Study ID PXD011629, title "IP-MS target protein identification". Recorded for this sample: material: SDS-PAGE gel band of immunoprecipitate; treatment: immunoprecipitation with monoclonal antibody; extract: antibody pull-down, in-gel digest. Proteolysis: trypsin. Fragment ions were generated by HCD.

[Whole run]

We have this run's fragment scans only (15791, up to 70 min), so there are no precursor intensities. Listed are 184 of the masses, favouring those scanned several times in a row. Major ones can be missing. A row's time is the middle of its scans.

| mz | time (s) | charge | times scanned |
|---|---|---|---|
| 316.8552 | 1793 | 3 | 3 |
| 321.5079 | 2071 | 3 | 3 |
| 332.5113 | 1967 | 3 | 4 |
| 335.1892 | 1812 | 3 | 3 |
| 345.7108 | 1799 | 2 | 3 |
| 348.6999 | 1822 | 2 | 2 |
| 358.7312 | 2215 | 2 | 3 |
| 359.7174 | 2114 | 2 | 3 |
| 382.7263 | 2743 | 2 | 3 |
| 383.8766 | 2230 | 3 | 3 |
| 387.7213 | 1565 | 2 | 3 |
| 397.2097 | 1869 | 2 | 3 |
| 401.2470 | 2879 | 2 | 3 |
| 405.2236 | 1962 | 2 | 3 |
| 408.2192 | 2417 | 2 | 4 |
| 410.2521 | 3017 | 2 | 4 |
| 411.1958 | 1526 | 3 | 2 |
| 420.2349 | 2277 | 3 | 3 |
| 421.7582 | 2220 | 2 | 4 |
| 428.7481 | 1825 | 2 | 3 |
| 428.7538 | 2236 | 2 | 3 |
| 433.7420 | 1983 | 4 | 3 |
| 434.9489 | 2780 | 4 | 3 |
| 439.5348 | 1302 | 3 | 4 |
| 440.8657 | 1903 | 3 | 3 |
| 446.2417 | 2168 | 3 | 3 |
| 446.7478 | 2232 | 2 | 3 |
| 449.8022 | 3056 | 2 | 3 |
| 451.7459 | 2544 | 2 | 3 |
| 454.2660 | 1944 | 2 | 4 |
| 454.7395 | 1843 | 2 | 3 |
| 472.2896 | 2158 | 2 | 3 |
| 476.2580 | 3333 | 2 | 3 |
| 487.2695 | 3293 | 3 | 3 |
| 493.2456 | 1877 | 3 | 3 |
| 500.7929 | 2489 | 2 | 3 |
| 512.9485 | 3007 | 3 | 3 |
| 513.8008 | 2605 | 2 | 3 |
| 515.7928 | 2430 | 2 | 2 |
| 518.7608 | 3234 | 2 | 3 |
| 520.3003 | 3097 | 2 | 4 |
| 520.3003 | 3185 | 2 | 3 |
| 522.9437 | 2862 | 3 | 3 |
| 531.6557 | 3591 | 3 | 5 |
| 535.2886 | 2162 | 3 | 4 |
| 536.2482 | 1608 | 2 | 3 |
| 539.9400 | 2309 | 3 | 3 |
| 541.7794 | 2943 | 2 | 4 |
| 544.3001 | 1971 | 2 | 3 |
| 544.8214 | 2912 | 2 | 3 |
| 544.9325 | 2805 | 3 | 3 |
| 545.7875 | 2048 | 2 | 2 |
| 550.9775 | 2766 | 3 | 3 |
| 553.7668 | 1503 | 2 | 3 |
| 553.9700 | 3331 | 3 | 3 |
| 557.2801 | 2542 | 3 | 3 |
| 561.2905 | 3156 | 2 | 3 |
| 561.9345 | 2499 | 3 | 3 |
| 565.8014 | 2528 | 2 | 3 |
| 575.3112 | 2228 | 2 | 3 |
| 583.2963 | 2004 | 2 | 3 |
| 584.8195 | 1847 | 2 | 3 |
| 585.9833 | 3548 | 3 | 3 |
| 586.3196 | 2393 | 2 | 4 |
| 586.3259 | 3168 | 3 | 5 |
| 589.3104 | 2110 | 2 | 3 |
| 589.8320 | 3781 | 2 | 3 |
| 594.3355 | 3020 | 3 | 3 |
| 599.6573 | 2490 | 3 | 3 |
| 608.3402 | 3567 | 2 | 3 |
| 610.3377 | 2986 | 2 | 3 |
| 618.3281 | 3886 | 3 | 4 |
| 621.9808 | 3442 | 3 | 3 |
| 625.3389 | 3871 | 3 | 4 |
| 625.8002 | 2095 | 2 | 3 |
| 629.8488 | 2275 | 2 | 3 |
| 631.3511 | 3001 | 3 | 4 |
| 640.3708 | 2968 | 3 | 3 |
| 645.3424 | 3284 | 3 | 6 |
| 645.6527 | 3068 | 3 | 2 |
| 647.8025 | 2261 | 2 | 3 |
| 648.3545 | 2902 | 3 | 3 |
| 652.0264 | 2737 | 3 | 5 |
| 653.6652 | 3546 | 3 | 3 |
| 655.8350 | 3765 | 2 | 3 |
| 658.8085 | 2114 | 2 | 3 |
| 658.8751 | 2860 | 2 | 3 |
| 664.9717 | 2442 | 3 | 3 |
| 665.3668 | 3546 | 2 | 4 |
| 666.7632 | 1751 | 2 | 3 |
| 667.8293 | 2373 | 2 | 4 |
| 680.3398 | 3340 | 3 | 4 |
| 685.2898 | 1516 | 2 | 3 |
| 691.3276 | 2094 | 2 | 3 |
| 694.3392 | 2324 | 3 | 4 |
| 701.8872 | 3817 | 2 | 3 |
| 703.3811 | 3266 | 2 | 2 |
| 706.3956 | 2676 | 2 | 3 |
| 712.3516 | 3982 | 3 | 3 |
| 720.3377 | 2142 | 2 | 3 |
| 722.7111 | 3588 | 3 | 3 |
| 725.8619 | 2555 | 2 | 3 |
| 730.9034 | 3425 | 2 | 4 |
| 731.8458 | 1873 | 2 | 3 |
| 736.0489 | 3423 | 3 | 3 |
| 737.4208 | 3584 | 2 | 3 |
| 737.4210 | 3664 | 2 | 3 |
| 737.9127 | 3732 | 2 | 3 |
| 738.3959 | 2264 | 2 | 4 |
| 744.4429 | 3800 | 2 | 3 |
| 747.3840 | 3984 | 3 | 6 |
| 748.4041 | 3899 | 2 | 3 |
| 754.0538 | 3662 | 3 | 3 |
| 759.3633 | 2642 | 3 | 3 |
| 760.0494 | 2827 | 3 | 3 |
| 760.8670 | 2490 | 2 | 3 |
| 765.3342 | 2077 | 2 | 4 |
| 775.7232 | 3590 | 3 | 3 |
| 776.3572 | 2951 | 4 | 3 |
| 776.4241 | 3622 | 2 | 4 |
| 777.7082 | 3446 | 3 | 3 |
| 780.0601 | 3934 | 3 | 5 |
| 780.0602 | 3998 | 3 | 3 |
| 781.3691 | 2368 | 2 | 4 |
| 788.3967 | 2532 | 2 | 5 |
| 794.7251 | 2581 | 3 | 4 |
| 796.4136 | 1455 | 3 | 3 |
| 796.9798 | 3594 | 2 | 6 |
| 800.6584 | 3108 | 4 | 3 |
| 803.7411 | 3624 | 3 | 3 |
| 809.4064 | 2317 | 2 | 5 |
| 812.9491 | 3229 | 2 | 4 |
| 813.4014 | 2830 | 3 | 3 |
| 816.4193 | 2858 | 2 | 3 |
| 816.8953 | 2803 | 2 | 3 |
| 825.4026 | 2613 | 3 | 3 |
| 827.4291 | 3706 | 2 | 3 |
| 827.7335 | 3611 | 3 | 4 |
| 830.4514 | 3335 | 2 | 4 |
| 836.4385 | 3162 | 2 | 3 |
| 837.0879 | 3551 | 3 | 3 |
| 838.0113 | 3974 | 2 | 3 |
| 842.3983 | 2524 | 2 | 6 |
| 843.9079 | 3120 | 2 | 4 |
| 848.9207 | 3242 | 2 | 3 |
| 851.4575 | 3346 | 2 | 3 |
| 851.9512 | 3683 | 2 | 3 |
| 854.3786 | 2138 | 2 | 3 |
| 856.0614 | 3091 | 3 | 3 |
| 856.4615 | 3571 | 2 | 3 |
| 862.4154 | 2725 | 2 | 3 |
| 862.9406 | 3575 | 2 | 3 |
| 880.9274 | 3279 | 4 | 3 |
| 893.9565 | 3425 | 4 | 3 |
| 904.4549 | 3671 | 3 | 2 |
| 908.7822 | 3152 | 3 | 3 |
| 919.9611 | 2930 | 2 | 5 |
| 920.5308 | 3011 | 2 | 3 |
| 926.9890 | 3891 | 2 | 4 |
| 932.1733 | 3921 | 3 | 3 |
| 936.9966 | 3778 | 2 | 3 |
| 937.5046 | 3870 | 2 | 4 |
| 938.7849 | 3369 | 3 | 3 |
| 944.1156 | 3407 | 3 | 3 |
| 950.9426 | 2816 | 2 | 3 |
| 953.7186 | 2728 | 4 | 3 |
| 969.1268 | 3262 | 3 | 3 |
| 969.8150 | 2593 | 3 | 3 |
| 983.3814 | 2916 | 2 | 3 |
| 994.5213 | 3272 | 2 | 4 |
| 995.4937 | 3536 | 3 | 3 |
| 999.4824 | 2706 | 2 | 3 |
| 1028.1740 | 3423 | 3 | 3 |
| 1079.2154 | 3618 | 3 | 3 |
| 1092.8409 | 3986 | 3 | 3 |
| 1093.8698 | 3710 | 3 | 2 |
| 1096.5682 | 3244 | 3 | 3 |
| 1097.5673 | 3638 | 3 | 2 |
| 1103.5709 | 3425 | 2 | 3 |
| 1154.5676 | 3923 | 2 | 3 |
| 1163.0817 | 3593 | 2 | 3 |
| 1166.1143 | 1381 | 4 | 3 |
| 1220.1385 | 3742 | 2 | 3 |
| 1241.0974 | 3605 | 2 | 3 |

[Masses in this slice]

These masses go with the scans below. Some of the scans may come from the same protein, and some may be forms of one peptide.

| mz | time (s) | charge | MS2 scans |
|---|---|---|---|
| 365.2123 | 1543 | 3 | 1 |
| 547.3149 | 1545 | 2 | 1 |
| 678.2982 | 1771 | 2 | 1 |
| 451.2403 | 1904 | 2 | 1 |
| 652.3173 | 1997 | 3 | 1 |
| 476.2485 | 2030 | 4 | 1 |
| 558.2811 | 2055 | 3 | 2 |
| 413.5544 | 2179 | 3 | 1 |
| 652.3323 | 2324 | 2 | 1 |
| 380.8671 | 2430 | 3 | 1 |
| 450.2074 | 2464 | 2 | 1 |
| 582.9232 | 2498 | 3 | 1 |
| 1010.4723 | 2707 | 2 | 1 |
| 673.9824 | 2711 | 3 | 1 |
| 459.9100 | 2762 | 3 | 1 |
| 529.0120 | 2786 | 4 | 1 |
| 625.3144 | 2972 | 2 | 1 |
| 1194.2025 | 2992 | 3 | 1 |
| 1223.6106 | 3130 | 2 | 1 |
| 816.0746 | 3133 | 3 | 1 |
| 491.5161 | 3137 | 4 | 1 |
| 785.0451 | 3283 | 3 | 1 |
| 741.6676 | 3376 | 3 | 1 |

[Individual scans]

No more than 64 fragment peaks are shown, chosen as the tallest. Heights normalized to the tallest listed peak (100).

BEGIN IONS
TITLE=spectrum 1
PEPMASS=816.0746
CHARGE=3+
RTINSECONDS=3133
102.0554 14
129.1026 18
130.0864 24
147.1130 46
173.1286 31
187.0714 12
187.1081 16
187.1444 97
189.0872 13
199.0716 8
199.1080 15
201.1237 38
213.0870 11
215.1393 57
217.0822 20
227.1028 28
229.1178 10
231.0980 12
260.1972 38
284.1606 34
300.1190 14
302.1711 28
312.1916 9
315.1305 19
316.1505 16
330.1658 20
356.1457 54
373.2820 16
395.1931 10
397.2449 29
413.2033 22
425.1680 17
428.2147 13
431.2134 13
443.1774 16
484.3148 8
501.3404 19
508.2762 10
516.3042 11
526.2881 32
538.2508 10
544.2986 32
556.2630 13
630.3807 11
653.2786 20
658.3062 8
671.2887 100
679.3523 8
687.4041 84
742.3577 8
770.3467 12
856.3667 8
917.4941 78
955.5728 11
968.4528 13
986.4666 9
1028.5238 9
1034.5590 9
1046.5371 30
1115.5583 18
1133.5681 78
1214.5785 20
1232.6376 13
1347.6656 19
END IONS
Fragment matches:
147.1130 y1+
260.1972 y2+
373.2820 y3+
187.1444 y3++
501.3404 y4+
630.3807 y5+
687.4041 y6+
917.4941 y8+
1046.5371 y9+
1133.5681 y10+
1232.6376 y11+
1347.6656 y12+
215.1393 b2+
302.1711 b3+
544.2986 b5+
986.4666 b9+
1214.5785 b11+
129.1026 y1-H2O+
130.0864 y1-NH3+
484.3148 y4-NH3+
1028.5238 y9-H2O+
1115.5583 y10-H2O+
284.1606 b3-H2O+
397.2449 b4-H2O+
526.2881 b5-H2O+
968.4528 b9-H2O+
516.3042 a5+
173.1286 int. LS-CO
187.0714 int. EG
187.1081 int. VS
189.0872 int. ES-CO
199.0716 int. ES-H2O
199.1080 int. EP-CO
201.1237 int. LS
213.0870 int. ET-H2O
217.0822 int. ES
227.1028 int. EP
229.1178 int. LD
231.0980 int. ET
315.1305 int. GEQ
316.1505 int. SLD
330.1658 int. SLE
356.1457 int. EPE
428.2147 int. GEQI
443.1774 int. PEES
556.2630 int. PEESL
671.2887 int. PEESLD
102.0554 imm(E)
Match: TLSLEPEESLDVSETEGEQILK (confidence 99%)

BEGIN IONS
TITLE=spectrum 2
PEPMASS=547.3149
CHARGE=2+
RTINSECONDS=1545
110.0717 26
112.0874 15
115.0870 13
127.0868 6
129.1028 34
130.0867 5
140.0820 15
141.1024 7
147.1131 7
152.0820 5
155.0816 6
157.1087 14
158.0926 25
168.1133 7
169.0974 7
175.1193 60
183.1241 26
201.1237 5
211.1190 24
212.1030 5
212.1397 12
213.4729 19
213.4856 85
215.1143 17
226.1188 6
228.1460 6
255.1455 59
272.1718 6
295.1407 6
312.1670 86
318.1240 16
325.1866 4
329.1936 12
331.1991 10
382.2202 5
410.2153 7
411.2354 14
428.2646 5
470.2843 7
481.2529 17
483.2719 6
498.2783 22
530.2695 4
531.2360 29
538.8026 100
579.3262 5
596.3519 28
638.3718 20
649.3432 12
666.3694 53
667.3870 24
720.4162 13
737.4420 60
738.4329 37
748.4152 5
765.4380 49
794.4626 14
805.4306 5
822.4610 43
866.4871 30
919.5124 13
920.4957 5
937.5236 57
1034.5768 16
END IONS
Fragment matches:
175.1193 y1+
272.1718 y2+
329.1936 y3+
428.2646 y4+
596.3519 y6+
667.3870 y7+
738.4329 y8+
866.4871 y9+
937.5236 y10+
228.1460 b2+
498.2783 b5+
666.3694 b7+
765.4380 b8+
822.4610 b9+
919.5124 b10+
157.1087 y1-H2O+
158.0926 y1-NH3+
255.1455 y2-NH3+
312.1670 y3-NH3+
411.2354 y4-NH3+
579.3262 y6-NH3+
920.4957 y10-NH3+
211.1190 b2-NH3+
410.2153 b4-NH3+
481.2529 b5-NH3+
649.3432 b7-NH3+
748.4152 b8-NH3+
805.4306 b9-NH3+
470.2843 a5+
638.3718 a7+
737.4420 a8+
794.4626 a9+
538.8026 precursor-NH3++
127.0868 int. GP-CO
141.1024 int. AP-CO
155.0816 int. GP
169.0974 int. AP
325.1866 int. PAVG
112.0874 imm(R-NH3)
Match: RAQAAPAVGPR (confidence 99%)

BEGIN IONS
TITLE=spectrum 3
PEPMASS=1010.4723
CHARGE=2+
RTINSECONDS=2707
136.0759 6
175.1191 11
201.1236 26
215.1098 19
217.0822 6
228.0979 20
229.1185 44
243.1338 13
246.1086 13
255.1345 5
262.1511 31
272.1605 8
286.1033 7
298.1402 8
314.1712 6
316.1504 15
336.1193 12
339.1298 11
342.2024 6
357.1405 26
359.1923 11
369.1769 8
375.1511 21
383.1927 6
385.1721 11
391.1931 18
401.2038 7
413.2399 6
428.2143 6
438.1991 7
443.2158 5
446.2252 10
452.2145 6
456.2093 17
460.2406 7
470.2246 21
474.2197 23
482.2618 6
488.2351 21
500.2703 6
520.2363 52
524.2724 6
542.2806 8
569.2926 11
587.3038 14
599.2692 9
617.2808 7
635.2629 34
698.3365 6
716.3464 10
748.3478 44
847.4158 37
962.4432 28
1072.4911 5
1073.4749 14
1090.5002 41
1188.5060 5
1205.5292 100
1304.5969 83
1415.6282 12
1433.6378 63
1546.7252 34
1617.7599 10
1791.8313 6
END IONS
Fragment matches:
175.1191 y1+
262.1511 y2+
391.1931 y3+
520.2363 y4+
635.2629 y5+
748.3478 y6+
847.4158 y7+
962.4432 y8+
1090.5002 y9+
1205.5292 y10+
1304.5969 y11+
1433.6378 y12+
1546.7252 y13+
1617.7599 y14+
1791.8313 y16+
229.1185 b2+
316.1504 b3+
474.2197 b5+
587.3038 b6+
716.3464 b7+
1072.4911 y9-H2O+
1073.4749 y9-NH3+
1188.5060 y10-NH3+
1415.6282 y12-H2O+
298.1402 b3-H2O+
385.1721 b4-H2O+
456.2093 b5-H2O+
569.2926 b6-H2O+
698.3365 b7-H2O+
201.1236 a2+
446.2252 a5+
217.0822 int. ES
228.0979 int. SSA-H2O
243.1338 int. LE
246.1086 int. SSA
272.1605 int. SAL
314.1712 int. ALE
342.2024 int. LEV
359.1923 int. SSAL
375.1511 int. ESSA
401.2038 int. SALE
413.2399 int. ALEV
443.2158 int. DVLD
Match: VESSALEVDQDVLDEESR (confidence 99%)

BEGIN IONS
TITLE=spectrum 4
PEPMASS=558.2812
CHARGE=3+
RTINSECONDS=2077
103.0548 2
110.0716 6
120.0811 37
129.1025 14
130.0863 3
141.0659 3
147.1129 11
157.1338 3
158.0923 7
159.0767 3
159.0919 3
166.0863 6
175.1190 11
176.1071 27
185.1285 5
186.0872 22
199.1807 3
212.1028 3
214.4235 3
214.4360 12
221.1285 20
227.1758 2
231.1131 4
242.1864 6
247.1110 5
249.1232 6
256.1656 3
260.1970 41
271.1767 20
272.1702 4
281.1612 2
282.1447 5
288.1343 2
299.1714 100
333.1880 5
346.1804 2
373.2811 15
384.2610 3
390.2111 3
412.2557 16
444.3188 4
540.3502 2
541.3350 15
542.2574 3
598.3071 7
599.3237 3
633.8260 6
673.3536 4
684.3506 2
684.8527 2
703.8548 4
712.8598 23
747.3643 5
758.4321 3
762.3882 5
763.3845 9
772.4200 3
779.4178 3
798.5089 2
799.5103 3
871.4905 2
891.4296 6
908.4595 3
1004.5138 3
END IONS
Fragment matches:
175.1190 y1+
272.1702 y2+
779.4178 y6+
390.2111 y6++
908.4595 y7+
598.3071 y10++
633.8260 y11++
684.3506 y12++
712.8598 y13++
763.3845 y14++
249.1232 b2+
158.0923 y1-NH3+
599.3237 y5-NH3+
762.3882 y6-NH3+
891.4296 y7-NH3+
1004.5138 y8-NH3+
703.8548 y13-H2O++
231.1131 b2-H2O+
288.1343 b3-H2O+
747.3643 b8-H2O+
221.1285 a2+
120.0811 imm(F)
684.8527 y12++ 13C
Match: FTGTASSIEYSTRPR (confidence 99%)

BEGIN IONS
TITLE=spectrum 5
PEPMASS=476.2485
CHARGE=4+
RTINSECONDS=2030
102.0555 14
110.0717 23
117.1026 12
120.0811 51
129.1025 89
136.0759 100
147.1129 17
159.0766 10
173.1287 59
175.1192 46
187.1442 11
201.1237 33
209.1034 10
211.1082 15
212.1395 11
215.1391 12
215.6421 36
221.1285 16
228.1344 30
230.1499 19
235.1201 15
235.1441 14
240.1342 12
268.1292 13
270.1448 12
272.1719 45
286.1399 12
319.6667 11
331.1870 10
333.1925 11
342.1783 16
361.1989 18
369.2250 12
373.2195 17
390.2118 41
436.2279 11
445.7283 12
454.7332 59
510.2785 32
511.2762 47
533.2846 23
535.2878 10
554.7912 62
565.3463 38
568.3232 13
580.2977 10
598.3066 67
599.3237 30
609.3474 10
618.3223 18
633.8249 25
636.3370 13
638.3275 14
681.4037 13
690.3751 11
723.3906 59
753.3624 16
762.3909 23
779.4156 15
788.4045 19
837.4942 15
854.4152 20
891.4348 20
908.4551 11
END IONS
Compared with scan 4, the neutral mass is about 229.14 Da heavier. Recurring here: that scan's y1+, y2+, y6+, y6++, y7+, y10++ and y11++.
Fragment matches:
175.1192 y1+
272.1719 y2+
779.4156 y6+
390.2118 y6++
908.4551 y7+
454.7332 y7++
511.2762 y8++
554.7912 y9++
598.3066 y10++
633.8249 y11++
230.1499 b2+
535.2878 b5+
636.3370 b6+
599.3237 y5-NH3+
762.3909 y6-NH3+
891.4348 y7-NH3+
445.7283 y7-H2O++
212.1395 b2-H2O+
618.3223 b6-H2O+
159.0766 int. TG
173.1287 int. SI-CO
201.1237 int. SI
102.0555 imm(E)
120.0811 imm(F)
136.0759 imm(Y)
Match: TKFTGTASSIEYSTRPR (confidence 99%)

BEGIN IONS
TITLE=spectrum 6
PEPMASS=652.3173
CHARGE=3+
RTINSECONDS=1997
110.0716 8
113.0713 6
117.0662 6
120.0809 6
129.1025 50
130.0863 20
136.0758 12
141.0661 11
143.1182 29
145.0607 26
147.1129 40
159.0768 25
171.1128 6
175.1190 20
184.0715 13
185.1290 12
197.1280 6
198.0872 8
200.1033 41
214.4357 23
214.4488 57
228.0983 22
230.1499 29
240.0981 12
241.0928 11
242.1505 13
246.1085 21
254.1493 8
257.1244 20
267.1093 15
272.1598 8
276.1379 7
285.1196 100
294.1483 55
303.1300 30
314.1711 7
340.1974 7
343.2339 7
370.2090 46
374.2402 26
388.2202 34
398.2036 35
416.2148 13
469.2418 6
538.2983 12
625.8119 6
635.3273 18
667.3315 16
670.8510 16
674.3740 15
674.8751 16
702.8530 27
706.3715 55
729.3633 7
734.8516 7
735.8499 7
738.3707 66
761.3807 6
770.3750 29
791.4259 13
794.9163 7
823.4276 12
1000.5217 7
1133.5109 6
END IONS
Fragment matches:
147.1129 y1+
294.1483 y2+
761.3807 y6+
734.8516 y12++
770.3750 y13++
145.0607 b2+
246.1085 b3+
303.1300 b4+
416.2148 b5+
129.1025 y1-H2O+
130.0863 y1-NH3+
230.1499 y2-CH4SO+
276.1379 y2-H2O+
343.2339 y3-CH4SO+
702.8530 y12-CH4SO++
738.3707 y13-CH4SO++
228.0983 b3-H2O+
285.1196 b4-H2O+
398.2036 b5-H2O+
469.2418 b6-H2O+
117.0662 a2+
388.2202 a5+
242.1505 int. GIA
254.1493 int. TGI-H2O
272.1598 int. TGI
Match: SGTGIAAM(diox)SVMRPEQIM(ox)K (confidence 20%) / SGTGIAAMSVM(diox)RPEQIM(ox)K (confidence 15%)
Same sequence; the site is what is uncertain.

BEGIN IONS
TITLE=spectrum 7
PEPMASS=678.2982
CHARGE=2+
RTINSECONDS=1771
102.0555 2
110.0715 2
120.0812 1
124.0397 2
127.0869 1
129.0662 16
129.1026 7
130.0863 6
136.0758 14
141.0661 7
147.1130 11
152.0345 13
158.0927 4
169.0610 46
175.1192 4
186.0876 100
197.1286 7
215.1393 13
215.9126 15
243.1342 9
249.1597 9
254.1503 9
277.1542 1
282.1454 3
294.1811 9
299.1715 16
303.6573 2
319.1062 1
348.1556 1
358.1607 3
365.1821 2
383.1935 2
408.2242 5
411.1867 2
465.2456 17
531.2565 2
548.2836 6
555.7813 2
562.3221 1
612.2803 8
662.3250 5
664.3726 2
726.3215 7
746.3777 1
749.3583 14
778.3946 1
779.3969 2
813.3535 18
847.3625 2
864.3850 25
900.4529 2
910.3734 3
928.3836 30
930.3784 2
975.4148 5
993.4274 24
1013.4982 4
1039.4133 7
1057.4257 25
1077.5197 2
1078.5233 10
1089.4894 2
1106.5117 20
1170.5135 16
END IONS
Fragment matches:
147.1130 y1+
294.1811 y2+
408.2242 y3+
465.2456 y4+
612.2803 y5+
726.3215 y6+
813.3535 y7+
928.3836 y8+
1057.4257 y9+
1170.5135 y10+
186.0876 b2+
299.1715 b3+
129.1026 y1-H2O+
130.0863 y1-NH3+
277.1542 y2-NH3+
548.2836 y5-CH4SO+
662.3250 y6-CH4SO+
749.3583 y7-CH4SO+
864.3850 y8-CH4SO+
910.3734 y8-H2O+
993.4274 y9-CH4SO+
1039.4133 y9-H2O+
1106.5117 y10-CH4SO+
169.0610 b2-NH3+
282.1454 b3-NH3+
411.1867 b4-NH3+
158.0927 a2+
215.1393 int. LE-CO
243.1342 int. LE
319.1062 int. NM(ox)G
358.1607 int. LED
102.0555 imm(E)
120.0812 imm(F)
Match: GQLEDSNM(ox)GNFK (confidence 99%)

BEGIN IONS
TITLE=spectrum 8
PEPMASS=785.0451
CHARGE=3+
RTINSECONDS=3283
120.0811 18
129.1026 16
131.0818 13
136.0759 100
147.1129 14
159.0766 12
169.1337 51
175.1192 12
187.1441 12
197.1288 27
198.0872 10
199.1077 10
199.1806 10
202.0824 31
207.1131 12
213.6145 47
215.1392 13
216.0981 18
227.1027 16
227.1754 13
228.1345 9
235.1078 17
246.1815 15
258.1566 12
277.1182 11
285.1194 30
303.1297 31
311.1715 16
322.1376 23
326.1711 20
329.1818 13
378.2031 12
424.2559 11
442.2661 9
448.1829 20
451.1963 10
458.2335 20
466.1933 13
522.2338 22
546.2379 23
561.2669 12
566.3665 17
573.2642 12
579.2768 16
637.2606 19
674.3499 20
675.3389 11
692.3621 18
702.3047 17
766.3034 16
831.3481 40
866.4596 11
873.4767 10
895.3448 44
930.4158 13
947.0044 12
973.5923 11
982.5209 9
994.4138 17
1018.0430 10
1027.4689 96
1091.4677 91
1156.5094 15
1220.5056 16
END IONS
Fragment matches:
175.1192 y1+
451.1963 y3+
522.2338 y4+
637.2606 y5+
766.3034 y6+
895.3448 y7+
994.4138 y8+
1091.4677 y9+
546.2379 y9++
1220.5056 y10+
202.0824 b2+
303.1297 b3+
466.1933 b4+
579.2768 b5+
692.3621 b6+
258.1566 y2-CH4SO+
458.2335 y4-CH4SO+
573.2642 y5-CH4SO+
702.3047 y6-CH4SO+
831.3481 y7-CH4SO+
930.4158 y8-CH4SO+
1027.4689 y9-CH4SO+
1156.5094 y10-CH4SO+
285.1194 b3-H2O+
561.2669 b5-H2O+
674.3499 b6-H2O+
675.3389 b6-NH3+
169.1337 int. PV-CO
187.1441 int. TL-CO
197.1288 int. PV
198.0872 int. NT-H2O
199.1077 int. EP-CO
199.1806 int. IL-CO
215.1392 int. TL
216.0981 int. NT
227.1027 int. EP
227.1754 int. IL
228.1345 int. IN
311.1715 int. INT-H2O
326.1711 int. EPV
329.1818 int. INT
378.2031 int. TYI
442.2661 int. LINT
136.0759 imm(Y)
Match: SNTYILINTLEPVEEDAEM(ox)R (confidence 99%)

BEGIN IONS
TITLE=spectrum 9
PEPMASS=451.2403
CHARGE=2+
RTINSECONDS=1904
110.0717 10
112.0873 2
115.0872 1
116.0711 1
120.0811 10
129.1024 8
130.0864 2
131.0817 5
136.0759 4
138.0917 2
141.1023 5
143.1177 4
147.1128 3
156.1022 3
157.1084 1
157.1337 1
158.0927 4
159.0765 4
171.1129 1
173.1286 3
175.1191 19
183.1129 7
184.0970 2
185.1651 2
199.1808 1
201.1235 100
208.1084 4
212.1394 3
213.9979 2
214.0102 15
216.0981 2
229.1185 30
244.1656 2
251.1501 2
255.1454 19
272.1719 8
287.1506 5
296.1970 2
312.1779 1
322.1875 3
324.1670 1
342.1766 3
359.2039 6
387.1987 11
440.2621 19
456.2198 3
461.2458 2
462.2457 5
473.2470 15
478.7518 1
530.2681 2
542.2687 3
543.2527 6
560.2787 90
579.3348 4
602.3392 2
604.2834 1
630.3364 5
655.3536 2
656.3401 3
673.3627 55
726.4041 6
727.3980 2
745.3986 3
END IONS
Fragment matches:
175.1191 y1+
272.1719 y2+
359.2039 y3+
473.2470 y4+
560.2787 y5+
673.3627 y6+
229.1185 b2+
157.1084 y1-H2O+
158.0927 y1-NH3+
255.1454 y2-NH3+
342.1766 y3-NH3+
456.2198 y4-NH3+
542.2687 y5-H2O+
543.2527 y5-NH3+
655.3536 y6-H2O+
656.3401 y6-NH3+
201.1235 a2+
112.0873 imm(R-NH3)
Match: DLISNSPR (confidence 99%)

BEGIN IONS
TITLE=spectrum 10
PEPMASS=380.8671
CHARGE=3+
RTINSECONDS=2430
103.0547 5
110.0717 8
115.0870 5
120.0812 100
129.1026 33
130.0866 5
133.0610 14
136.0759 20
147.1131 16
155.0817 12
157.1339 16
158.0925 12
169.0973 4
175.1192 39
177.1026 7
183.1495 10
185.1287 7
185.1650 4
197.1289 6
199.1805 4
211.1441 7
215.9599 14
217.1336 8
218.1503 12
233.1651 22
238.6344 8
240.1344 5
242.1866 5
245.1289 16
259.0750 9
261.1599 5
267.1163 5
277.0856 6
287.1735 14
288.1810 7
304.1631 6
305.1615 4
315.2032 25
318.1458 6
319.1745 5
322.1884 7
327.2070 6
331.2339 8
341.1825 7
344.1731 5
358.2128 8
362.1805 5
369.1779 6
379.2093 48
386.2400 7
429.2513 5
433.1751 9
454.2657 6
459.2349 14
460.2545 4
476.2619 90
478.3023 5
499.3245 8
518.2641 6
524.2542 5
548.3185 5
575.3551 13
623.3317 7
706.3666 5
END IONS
Fragment matches:
175.1192 y1+
322.1884 y2+
379.2093 y3+
476.2619 y4+
238.6344 y4++
623.3317 y5+
242.1866 b2+
518.2641 b4+
158.0925 y1-NH3+
305.1615 y2-NH3+
362.1805 y3-NH3+
459.2349 y4-NH3+
706.3666 y6-CH4SO+
454.2657 b4-CH4SO+
155.0817 int. PG
217.1336 int. FP-CO
245.1289 int. FP
259.0750 int. EM(ox)-H2O
277.0856 int. EM(ox)
120.0812 imm(F)
Match: LKEM(ox)FPGFR (confidence 98%)

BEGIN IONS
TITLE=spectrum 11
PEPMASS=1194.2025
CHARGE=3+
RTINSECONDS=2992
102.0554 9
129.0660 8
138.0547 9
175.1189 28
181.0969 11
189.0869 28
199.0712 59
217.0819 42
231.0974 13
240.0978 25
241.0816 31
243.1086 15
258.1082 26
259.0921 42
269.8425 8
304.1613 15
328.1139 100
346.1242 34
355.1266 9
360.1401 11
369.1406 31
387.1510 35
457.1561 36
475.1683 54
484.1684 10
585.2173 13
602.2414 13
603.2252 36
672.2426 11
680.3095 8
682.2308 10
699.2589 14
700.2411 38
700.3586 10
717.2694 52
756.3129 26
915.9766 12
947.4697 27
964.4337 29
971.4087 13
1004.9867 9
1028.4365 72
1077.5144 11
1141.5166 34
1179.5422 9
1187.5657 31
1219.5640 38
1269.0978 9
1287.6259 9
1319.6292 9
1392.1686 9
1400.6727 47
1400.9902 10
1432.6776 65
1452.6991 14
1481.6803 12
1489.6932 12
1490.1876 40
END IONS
Fragment matches:
175.1189 y1+
304.1613 y2+
971.4087 y7+
1028.4365 y8+
1141.5166 y9+
1452.6991 y12+
947.4697 y16++
1004.9867 y17++
1219.5640 y20++
1269.0978 y21++
1319.6292 y22++
1432.6776 y24++
1489.6932 y25++
217.0819 b2+
346.1242 b3+
475.1683 b4+
603.2252 b5+
717.2694 b6+
964.4337 y8-CH4SO+
1077.5144 y9-CH4SO+
1187.5657 y20-CH4SO++
1287.6259 y22-CH4SO++
1400.6727 y24-CH4SO++
199.0712 b2-H2O+
328.1139 b3-H2O+
457.1561 b4-H2O+
585.2173 b5-H2O+
699.2589 b6-H2O+
700.2411 b6-NH3+
189.0869 a2+
231.0974 int. TE
240.0978 int. EQ-H2O
241.0816 int. EE-H2O
243.1086 int. QN
258.1082 int. EQ
259.0921 int. EE
360.1401 int. TEE
369.1406 int. EEQ-H2O
387.1510 int. EEQ
102.0554 imm(E)
1490.1876 y25++ 13C
Match: DTEEQNPETVNWEDRPSTPTILGYEVM(ox)EER (confidence 99%)

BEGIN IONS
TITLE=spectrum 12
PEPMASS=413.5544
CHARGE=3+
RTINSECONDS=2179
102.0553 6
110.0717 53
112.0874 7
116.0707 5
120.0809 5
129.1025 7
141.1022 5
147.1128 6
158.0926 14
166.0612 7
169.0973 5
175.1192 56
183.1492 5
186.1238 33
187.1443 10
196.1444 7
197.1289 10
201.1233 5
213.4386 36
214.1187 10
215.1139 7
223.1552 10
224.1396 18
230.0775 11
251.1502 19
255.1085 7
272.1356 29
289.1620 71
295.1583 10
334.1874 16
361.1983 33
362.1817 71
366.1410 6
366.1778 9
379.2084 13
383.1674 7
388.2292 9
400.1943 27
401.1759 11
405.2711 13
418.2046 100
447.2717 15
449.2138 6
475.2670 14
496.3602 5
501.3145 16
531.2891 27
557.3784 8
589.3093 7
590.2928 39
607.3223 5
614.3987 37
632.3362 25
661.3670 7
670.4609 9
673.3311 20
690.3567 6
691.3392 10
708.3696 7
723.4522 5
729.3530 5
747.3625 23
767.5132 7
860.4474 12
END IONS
Fragment matches:
175.1192 y1+
289.1620 y2+
418.2046 y3+
531.2891 y4+
632.3362 y5+
747.3625 y6+
860.4474 y7+
379.2084 b3+
607.3223 b5+
708.3696 b6+
158.0926 y1-NH3+
272.1356 y2-NH3+
400.1943 y3-H2O+
401.1759 y3-NH3+
729.3530 y6-H2O+
224.1396 b2-H2O+
361.1983 b3-H2O+
362.1817 b3-NH3+
475.2670 b4-NH3+
589.3093 b5-H2O+
590.2928 b5-NH3+
295.1583 b5-H2O++
690.3567 b6-H2O+
691.3392 b6-NH3+
223.1552 int. LH-CO
251.1502 int. LH
366.1778 int. HID
102.0553 imm(E)
110.0717 imm(H)
112.0874 imm(R-NH3)
Match: QLHIDTLENR (confidence 99%)

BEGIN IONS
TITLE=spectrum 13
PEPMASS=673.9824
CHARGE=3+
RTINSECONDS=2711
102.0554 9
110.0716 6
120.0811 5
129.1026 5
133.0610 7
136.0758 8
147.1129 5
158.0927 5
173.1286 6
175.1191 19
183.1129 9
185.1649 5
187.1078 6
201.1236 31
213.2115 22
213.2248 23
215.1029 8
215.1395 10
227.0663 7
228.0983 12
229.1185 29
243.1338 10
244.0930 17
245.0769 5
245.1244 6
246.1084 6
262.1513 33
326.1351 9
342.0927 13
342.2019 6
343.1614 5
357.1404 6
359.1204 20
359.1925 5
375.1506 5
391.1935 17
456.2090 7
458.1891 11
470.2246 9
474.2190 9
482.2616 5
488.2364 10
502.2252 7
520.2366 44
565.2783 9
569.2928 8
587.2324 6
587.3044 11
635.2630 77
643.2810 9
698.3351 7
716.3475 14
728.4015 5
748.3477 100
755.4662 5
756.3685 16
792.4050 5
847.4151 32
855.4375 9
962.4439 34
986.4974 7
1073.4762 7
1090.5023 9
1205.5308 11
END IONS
Same neutral mass as scan 3, at another charge and at about the same time. The peaks in common include that scan's y3+, y4+, y5+, y6+, y7+, y8+, y9+ and y10+.
Fragment matches:
175.1191 y1+
262.1513 y2+
391.1935 y3+
520.2366 y4+
635.2630 y5+
748.3477 y6+
847.4151 y7+
962.4439 y8+
1090.5023 y9+
1205.5308 y10+
229.1185 b2+
474.2190 b5+
587.3044 b6+
716.3475 b7+
158.0927 y1-NH3+
245.1244 y2-NH3+
502.2252 y4-H2O+
1073.4762 y9-NH3+
456.2090 b5-H2O+
569.2928 b6-H2O+
698.3351 b7-H2O+
201.1236 a2+
187.1078 int. VD-CO
215.1029 int. VD
215.1395 int. LE-CO
227.0663 int. DE-H2O
228.0983 int. SSA-H2O
243.1338 int. LE
244.0930 int. DQ
245.0769 int. DE
246.1084 int. SSA
342.2019 int. LEV
343.1614 int. VDQ
359.1204 int. DQD
359.1925 int. SSAL
375.1506 int. ESSA
458.1891 int. VDQD
102.0554 imm(E)
Match: VESSALEVDQDVLDEESR (confidence 99%)

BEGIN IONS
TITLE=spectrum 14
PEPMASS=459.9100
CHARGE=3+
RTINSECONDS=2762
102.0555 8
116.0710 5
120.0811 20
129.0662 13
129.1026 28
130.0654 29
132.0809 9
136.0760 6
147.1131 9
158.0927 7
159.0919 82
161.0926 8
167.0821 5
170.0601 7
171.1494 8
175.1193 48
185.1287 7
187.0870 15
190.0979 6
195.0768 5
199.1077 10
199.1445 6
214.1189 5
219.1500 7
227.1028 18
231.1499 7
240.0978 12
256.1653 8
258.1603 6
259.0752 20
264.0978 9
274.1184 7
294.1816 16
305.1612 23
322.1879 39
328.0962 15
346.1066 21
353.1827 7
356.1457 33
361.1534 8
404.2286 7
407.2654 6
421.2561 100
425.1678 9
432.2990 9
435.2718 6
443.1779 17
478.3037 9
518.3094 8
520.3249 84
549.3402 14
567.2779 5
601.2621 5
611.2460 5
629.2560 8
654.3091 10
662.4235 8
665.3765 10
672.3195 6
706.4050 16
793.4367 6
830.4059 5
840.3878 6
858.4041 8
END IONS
Fragment matches:
175.1193 y1+
322.1879 y2+
421.2561 y3+
520.3249 y4+
706.4050 y5+
793.4367 y6+
672.3195 b6+
858.4041 b7+
158.0927 y1-NH3+
305.1612 y2-NH3+
404.2286 y3-NH3+
567.2779 b5-H2O+
654.3091 b6-H2O+
840.3878 b7-H2O+
830.4059 a7+
171.1494 int. VV-CO
199.1077 int. TP
199.1445 int. VV
227.1028 int. PE
274.1184 int. SW
356.1457 int. PEE
443.1779 int. PEES
629.2560 int. PEESW
102.0555 imm(E)
120.0811 imm(F)
159.0919 imm(W)
Match: KTPEESWVVFR (confidence 99%)

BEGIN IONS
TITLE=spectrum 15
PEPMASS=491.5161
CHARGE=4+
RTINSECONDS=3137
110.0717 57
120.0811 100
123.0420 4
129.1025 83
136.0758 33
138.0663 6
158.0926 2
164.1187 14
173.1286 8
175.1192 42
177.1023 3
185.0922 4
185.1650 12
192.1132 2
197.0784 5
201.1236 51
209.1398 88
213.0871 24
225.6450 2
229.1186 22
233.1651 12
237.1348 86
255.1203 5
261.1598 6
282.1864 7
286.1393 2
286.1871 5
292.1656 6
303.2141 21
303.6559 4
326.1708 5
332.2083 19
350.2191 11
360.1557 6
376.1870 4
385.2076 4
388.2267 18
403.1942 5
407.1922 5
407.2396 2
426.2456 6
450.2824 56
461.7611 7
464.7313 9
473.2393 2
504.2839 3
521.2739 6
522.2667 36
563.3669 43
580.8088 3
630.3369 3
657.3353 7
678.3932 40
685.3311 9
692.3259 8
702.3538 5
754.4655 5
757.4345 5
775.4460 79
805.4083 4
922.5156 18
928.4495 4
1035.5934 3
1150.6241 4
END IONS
Fragment matches:
175.1192 y1+
303.2141 y2+
450.2824 y3+
225.6450 y3++
563.3669 y4+
282.1864 y4++
678.3932 y5+
775.4460 y6+
388.2267 y6++
922.5156 y7+
461.7611 y7++
1035.5934 y8+
1150.6241 y9+
237.1348 b2+
350.2191 b3+
407.2396 b4+
522.2667 b5+
685.3311 b6+
928.4495 b8+
464.7313 b8++
521.2739 b9++
158.0926 y1-NH3+
286.1871 y2-NH3+
757.4345 y6-H2O+
332.2083 b3-H2O+
692.3259 b12-NH3++
209.1398 a2+
657.3353 a6+
185.0922 int. PD-CO
201.1236 int. DI-CO
213.0871 int. PD
229.1186 int. DI
233.1651 int. IF-CO
261.1598 int. IF
286.1393 int. IGD
292.1656 int. YK
326.1708 int. PDL
360.1557 int. FPD
376.1870 int. DIF
385.2076 int. VIGD
407.1922 int. DYK
473.2393 int. DIFP
504.2839 int. KDIF
110.0717 imm(H)
120.0811 imm(F)
136.0758 imm(Y)
Match: HVIGDYKDIFPDLFKR (confidence 99%)

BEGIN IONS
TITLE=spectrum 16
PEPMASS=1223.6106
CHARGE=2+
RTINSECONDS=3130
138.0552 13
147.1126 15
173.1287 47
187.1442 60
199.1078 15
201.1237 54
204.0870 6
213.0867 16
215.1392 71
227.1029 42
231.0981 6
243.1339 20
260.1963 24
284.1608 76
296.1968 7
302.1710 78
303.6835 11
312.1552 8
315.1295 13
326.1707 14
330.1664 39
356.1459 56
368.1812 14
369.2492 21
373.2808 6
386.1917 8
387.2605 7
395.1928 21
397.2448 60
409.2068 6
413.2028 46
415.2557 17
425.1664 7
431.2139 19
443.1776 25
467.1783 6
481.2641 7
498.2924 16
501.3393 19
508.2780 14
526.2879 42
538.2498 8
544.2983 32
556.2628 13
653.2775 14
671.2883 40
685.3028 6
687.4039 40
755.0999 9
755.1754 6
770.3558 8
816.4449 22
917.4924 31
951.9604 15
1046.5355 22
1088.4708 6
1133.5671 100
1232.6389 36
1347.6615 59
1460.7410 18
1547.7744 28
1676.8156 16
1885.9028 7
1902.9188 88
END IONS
Same neutral mass as scan 1, at another charge and at about the same time. Recurring here: that scan's y3+, y4+, y6+, y8+, y9+, y10+, y11+ and y12+.
Fragment matches:
147.1126 y1+
260.1963 y2+
373.2808 y3+
501.3393 y4+
687.4039 y6+
816.4449 y7+
917.4924 y8+
1046.5355 y9+
1133.5671 y10+
1232.6389 y11+
1347.6615 y12+
1460.7410 y13+
1547.7744 y14+
1676.8156 y15+
1902.9188 y17+
951.9604 y17++
215.1392 b2+
302.1710 b3+
415.2557 b4+
544.2983 b5+
1885.9028 y17-NH3+
284.1608 b3-H2O+
397.2448 b4-H2O+
526.2879 b5-H2O+
187.1442 a2+
387.2605 a4+
173.1287 int. LS-CO
199.1078 int. EP-CO
201.1237 int. LS
213.0867 int. ET-H2O
227.1029 int. EP
231.0981 int. ET
243.1339 int. LE
312.1552 int. SLE-H2O
315.1295 int. GEQ
330.1664 int. SLE
356.1459 int. EPE
443.1776 int. PEES
556.2628 int. PEESL
671.2883 int. PEESLD
Match: TLSLEPEESLDVSETEGEQILK (confidence 99%)

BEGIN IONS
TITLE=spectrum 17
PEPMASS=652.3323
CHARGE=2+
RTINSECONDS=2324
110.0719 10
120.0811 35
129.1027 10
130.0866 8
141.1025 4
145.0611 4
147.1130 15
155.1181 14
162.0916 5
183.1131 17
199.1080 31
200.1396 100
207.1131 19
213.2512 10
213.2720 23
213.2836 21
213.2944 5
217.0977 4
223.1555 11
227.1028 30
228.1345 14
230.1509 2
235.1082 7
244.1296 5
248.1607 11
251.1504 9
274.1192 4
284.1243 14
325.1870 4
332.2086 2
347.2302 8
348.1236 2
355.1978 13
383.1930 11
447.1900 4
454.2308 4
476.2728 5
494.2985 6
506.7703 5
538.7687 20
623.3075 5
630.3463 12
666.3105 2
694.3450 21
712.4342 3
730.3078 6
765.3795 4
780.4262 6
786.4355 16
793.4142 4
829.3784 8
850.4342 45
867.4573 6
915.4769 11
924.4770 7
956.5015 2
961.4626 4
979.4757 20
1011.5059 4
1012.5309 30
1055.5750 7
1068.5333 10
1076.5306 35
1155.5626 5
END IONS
Fragment matches:
147.1130 y1+
248.1607 y2+
347.2302 y3+
476.2728 y4+
623.3075 y5+
694.3450 y6+
793.4142 y7+
850.4342 y8+
979.4757 y9+
1076.5306 y10+
538.7687 y10++
228.1345 b2+
325.1870 b3+
454.2308 b4+
129.1027 y1-H2O+
130.0866 y1-NH3+
230.1509 y2-H2O+
630.3463 y6-CH4SO+
786.4355 y8-CH4SO+
915.4769 y9-CH4SO+
961.4626 y9-H2O+
1012.5309 y10-CH4SO+
506.7703 y10-CH4SO++
200.1396 a2+
199.1080 int. PE-CO
227.1028 int. PE
284.1243 int. PEG
348.1236 int. AM(ox)E
383.1930 int. PEGV
447.1900 int. VAM(ox)E
Match: NLPEGVAM(ox)EVTK (confidence 99%)

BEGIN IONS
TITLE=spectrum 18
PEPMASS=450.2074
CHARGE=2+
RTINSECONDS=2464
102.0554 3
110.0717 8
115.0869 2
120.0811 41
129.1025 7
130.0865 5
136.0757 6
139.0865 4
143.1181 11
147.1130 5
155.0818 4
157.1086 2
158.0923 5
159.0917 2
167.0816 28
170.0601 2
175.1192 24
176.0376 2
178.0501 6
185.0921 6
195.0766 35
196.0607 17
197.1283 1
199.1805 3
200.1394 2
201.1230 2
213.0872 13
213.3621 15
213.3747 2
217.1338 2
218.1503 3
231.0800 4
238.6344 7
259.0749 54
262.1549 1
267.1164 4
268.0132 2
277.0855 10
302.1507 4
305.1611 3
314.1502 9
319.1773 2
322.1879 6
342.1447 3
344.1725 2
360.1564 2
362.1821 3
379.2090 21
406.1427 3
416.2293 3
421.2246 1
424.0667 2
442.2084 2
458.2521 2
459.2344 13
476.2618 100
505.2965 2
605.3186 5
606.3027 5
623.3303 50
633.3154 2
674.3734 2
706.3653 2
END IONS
Compared with scan 10, this peptide measures about 241.18 Da lighter. Recurring here: scan 10's y1+, y2+, y3+, y4+, y4++ and y5+. Shifted by that mass: scan 10's b4+ to 277.0855 (b2+ here).
Fragment matches:
175.1192 y1+
322.1879 y2+
379.2090 y3+
476.2618 y4+
238.6344 y4++
623.3303 y5+
277.0855 b2+
157.1086 y1-H2O+
158.0923 y1-NH3+
305.1611 y2-NH3+
362.1821 y3-NH3+
458.2521 y4-H2O+
459.2344 y4-NH3+
606.3027 y5-NH3+
706.3653 y6-CH4SO+
213.0872 b2-CH4SO+
259.0749 b2-H2O+
360.1564 b3-CH4SO+
406.1427 b3-H2O+
102.0554 a1+
155.0818 int. PG
302.1507 int. FPG
120.0811 imm(F)
Match: EM(ox)FPGFR (confidence 99%)

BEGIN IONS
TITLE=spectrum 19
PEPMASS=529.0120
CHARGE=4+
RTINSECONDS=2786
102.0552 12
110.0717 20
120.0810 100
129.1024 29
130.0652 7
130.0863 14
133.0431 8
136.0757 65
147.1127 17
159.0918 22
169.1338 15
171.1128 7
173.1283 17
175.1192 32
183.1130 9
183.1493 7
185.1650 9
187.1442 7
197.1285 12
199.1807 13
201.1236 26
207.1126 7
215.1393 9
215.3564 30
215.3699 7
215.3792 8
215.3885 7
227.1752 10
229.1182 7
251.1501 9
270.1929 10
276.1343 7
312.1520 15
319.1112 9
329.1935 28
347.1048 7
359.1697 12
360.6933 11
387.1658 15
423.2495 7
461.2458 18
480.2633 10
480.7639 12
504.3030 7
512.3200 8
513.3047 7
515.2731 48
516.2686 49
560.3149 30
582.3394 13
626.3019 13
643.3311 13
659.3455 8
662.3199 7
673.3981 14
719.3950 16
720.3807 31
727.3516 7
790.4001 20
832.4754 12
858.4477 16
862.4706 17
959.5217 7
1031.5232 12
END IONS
Fragment matches:
175.1192 y1+
329.1935 y3+
515.2731 y4+
643.3311 y5+
790.4001 y6+
270.1929 b2+
504.3030 b4+
720.3807 b6+
360.6933 b6++
1031.5232 b9+
516.2686 b9++
662.3199 b11++
626.3019 y5-NH3+
169.1338 int. PV-CO
197.1285 int. PV
276.1343 int. FQ
102.0552 imm(E)
110.0717 imm(H)
120.0810 imm(F)
136.0757 imm(Y)
159.0918 imm(W)
Match: RIPHTDPVDYEFQWGPR (confidence 99%)

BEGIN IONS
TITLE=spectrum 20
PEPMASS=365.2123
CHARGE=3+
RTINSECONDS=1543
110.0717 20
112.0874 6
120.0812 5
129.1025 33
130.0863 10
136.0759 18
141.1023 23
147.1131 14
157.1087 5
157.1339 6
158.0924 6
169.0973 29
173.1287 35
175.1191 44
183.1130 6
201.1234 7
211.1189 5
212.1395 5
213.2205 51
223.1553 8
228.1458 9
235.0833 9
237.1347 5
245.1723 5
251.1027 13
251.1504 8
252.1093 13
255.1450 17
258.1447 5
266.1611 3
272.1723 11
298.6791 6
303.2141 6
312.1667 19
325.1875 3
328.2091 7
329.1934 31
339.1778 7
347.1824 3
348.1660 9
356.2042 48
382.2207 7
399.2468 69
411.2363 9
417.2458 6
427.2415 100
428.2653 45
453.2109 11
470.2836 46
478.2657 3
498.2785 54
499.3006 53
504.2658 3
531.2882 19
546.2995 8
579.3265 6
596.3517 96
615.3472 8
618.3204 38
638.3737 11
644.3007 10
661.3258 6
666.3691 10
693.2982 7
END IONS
The same neutral mass as scan 2, at another charge and at about the same time. The peaks in common include scan 2's b2+, b5+, b7+, y1+, y2+, y3+, y4+ and y6+.
Fragment matches:
175.1191 y1+
272.1723 y2+
329.1934 y3+
428.2653 y4+
499.3006 y5+
596.3517 y6+
298.6791 y6++
228.1458 b2+
356.2042 b3+
427.2415 b4+
498.2785 b5+
666.3691 b7+
157.1087 y1-H2O+
158.0924 y1-NH3+
255.1450 y2-NH3+
312.1667 y3-NH3+
411.2363 y4-NH3+
579.3265 y6-NH3+
211.1189 b2-NH3+
339.1778 b3-NH3+
328.2091 a3+
399.2468 a4+
470.2836 a5+
638.3737 a7+
141.1023 int. AP-CO
169.0973 int. AP
325.1875 int. PAVG
112.0874 imm(R-NH3)
Match: RAQAAPAVGPR (confidence 99%)

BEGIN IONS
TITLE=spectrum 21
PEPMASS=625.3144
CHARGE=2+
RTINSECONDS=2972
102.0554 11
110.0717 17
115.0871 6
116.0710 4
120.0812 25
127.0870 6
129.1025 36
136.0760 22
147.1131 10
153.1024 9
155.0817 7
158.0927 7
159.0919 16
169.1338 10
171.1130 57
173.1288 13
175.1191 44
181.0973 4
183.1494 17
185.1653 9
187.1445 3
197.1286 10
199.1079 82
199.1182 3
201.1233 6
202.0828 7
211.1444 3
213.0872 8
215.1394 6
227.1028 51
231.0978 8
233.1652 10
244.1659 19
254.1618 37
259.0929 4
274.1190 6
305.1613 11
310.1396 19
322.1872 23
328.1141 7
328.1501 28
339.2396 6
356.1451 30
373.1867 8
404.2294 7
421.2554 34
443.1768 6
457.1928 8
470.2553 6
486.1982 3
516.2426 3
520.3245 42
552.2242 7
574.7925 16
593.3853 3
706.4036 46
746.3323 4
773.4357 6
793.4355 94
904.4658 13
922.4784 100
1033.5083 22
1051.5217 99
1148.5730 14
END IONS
Relative to scan 14, the neutral mass is about 128.09 Da lighter. Recurring here: scan 14's y1+, y2+, y3+, y4+, y5+ and y6+.
Fragment matches:
175.1191 y1+
322.1872 y2+
421.2554 y3+
520.3245 y4+
706.4036 y5+
793.4355 y6+
922.4784 y7+
1051.5217 y8+
1148.5730 y9+
574.7925 y9++
199.1079 b2+
328.1501 b3+
457.1928 b4+
158.0927 y1-NH3+
305.1613 y2-NH3+
404.2294 y3-NH3+
904.4658 y7-H2O+
1033.5083 y8-H2O+
181.0973 b2-H2O+
310.1396 b3-H2O+
171.1130 a2+
227.1028 int. PE
231.0978 int. EE-CO
259.0929 int. EE
274.1190 int. SW
356.1451 int. PEE
373.1867 int. SWV
443.1768 int. PEES
102.0554 imm(E)
120.0812 imm(F)
159.0919 imm(W)
Match: TPEESWVVFR (confidence 99%)

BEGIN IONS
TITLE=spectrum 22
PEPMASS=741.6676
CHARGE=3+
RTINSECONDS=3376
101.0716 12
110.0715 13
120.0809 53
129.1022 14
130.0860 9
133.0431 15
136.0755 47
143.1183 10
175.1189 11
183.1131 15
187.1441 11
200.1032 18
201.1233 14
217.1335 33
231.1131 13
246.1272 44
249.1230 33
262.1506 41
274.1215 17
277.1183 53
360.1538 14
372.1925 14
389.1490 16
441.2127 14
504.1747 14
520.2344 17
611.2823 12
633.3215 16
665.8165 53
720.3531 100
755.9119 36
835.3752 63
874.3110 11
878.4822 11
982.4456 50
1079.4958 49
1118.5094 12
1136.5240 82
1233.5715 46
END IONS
Fragment matches:
175.1189 y1+
262.1506 y2+
520.2344 y4+
633.3215 y5+
720.3531 y6+
835.3752 y7+
982.4456 y8+
1079.4958 y9+
1136.5240 y10+
1233.5715 y11+
665.8165 y12++
277.1183 b2+
1118.5094 y10-H2O+
372.1925 b3-H2O+
249.1230 a2+
183.1131 int. SL-H2O
201.1233 int. SL
246.1272 int. LC(cam)-CO
274.1215 int. LC(cam)
360.1538 int. PFD
389.1490 int. C(cam)LD
504.1747 int. C(cam)LDD
611.2823 int. PPGPFD
120.0809 imm(F)
133.0431 imm(C(cam))
Match: EFLC(cam)LDDPPGPFDSLEESR (confidence 99%)

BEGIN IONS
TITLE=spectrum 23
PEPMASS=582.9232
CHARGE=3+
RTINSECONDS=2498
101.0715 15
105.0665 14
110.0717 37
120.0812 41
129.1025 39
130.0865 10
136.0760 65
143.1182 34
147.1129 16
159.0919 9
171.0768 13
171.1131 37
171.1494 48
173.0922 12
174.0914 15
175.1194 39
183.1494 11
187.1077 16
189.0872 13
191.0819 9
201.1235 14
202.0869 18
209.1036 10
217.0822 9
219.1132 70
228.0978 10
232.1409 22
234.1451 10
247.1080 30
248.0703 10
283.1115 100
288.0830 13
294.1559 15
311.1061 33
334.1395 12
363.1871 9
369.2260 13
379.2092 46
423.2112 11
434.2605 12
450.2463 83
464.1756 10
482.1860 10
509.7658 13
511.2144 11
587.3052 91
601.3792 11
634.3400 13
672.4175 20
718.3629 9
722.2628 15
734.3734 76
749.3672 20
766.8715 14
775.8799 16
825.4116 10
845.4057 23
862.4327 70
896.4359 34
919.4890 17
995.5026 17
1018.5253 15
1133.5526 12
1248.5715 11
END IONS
Fragment matches:
175.1194 y1+
232.1409 y2+
379.2092 y3+
450.2463 y4+
587.3052 y5+
294.1559 y5++
734.3734 y6+
862.4327 y7+
1018.5253 y9+
509.7658 y9++
1133.5526 y10+
1248.5715 y11+
311.1061 b2+
845.4057 y7-NH3+
423.2112 y7-NH3++
247.1080 b2-CH4SO+
334.1395 b3-CH4SO+
722.2628 b7-CH4SO+
283.1115 a2+
171.0768 int. ST-H2O
189.0872 int. ST
209.1036 int. HA
217.0822 int. TD
219.1132 int. AF
288.0830 int. DDG
101.0715 imm(Q)
110.0717 imm(H)
120.0812 imm(F)
136.0760 imm(Y)
Match: M(ox)YSTDDGVQFHAFGR (confidence 99%)

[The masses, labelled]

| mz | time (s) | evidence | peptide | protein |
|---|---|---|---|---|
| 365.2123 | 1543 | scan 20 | RAQAAPAVGPR | NSMCE3 |
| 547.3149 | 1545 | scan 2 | RAQAAPAVGPR | NSMCE3 |
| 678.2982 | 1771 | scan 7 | GQLEDSNM(ox)GNFK | SNX16 |
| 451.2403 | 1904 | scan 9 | DLISNSPR | POLR2C |
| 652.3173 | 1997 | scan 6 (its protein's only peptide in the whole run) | SGTGIAAM(diox)SVMRPEQIM(ox)K (only a guess) | ATP6V0C, if the peptide is right (rests on one peptide) |
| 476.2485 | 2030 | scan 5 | TKFTGTASSIEYSTRPR | SNX16 |
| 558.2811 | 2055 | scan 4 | FTGTASSIEYSTRPR | SNX16 |
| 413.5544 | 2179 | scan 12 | QLHIDTLENR | SNX16 |
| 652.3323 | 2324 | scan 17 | NLPEGVAM(ox)EVTK | MRPS10 |
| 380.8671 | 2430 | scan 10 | LKEM(ox)FPGFR | SNX16 |
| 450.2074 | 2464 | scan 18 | EM(ox)FPGFR | SNX16 |
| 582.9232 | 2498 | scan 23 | M(ox)YSTDDGVQFHAFGR | EFTUD2 |
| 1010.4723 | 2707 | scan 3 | VESSALEVDQDVLDEESR | SNX16 |
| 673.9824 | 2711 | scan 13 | VESSALEVDQDVLDEESR | SNX16 |
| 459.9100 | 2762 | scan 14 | KTPEESWVVFR | SNX16 |
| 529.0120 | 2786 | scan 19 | RIPHTDPVDYEFQWGPR | NSMCE3 |
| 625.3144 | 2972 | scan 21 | TPEESWVVFR | SNX16 |
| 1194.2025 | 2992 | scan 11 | DTEEQNPETVNWEDRPSTPTILGYEVM(ox)EER | SNX16 |
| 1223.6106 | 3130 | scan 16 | TLSLEPEESLDVSETEGEQILK | SNX16 |
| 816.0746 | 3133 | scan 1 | TLSLEPEESLDVSETEGEQILK | SNX16 |
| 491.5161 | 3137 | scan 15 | HVIGDYKDIFPDLFKR | NSMCE3 |
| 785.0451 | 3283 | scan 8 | SNTYILINTLEPVEEDAEM(ox)R | NSMCE3 |
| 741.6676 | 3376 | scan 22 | EFLC(cam)LDDPPGPFDSLEESR | SNX16 |

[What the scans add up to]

- Scans 1, 3, 4, 5, 7, 10, 11, 12, 13, 14, 16, 18, 21 and 22: 12 peptides of Sorting nexin-16 (SNX16, P57768, Homo sapiens). These scans cover residues 42-53, 75-121, 133-143, 155-163, 209-227, 262-271 and 274-313 of its 344 residues.
- Scans 2, 8, 15, 19 and 20: 4 peptides of Non-structural maintenance of chromosomes element 3 homolog (NSMCE3, Q96MG7, Homo sapiens). These scans cover residues 70-80, 114-129, 149-168 and 237-253 of its 304 residues.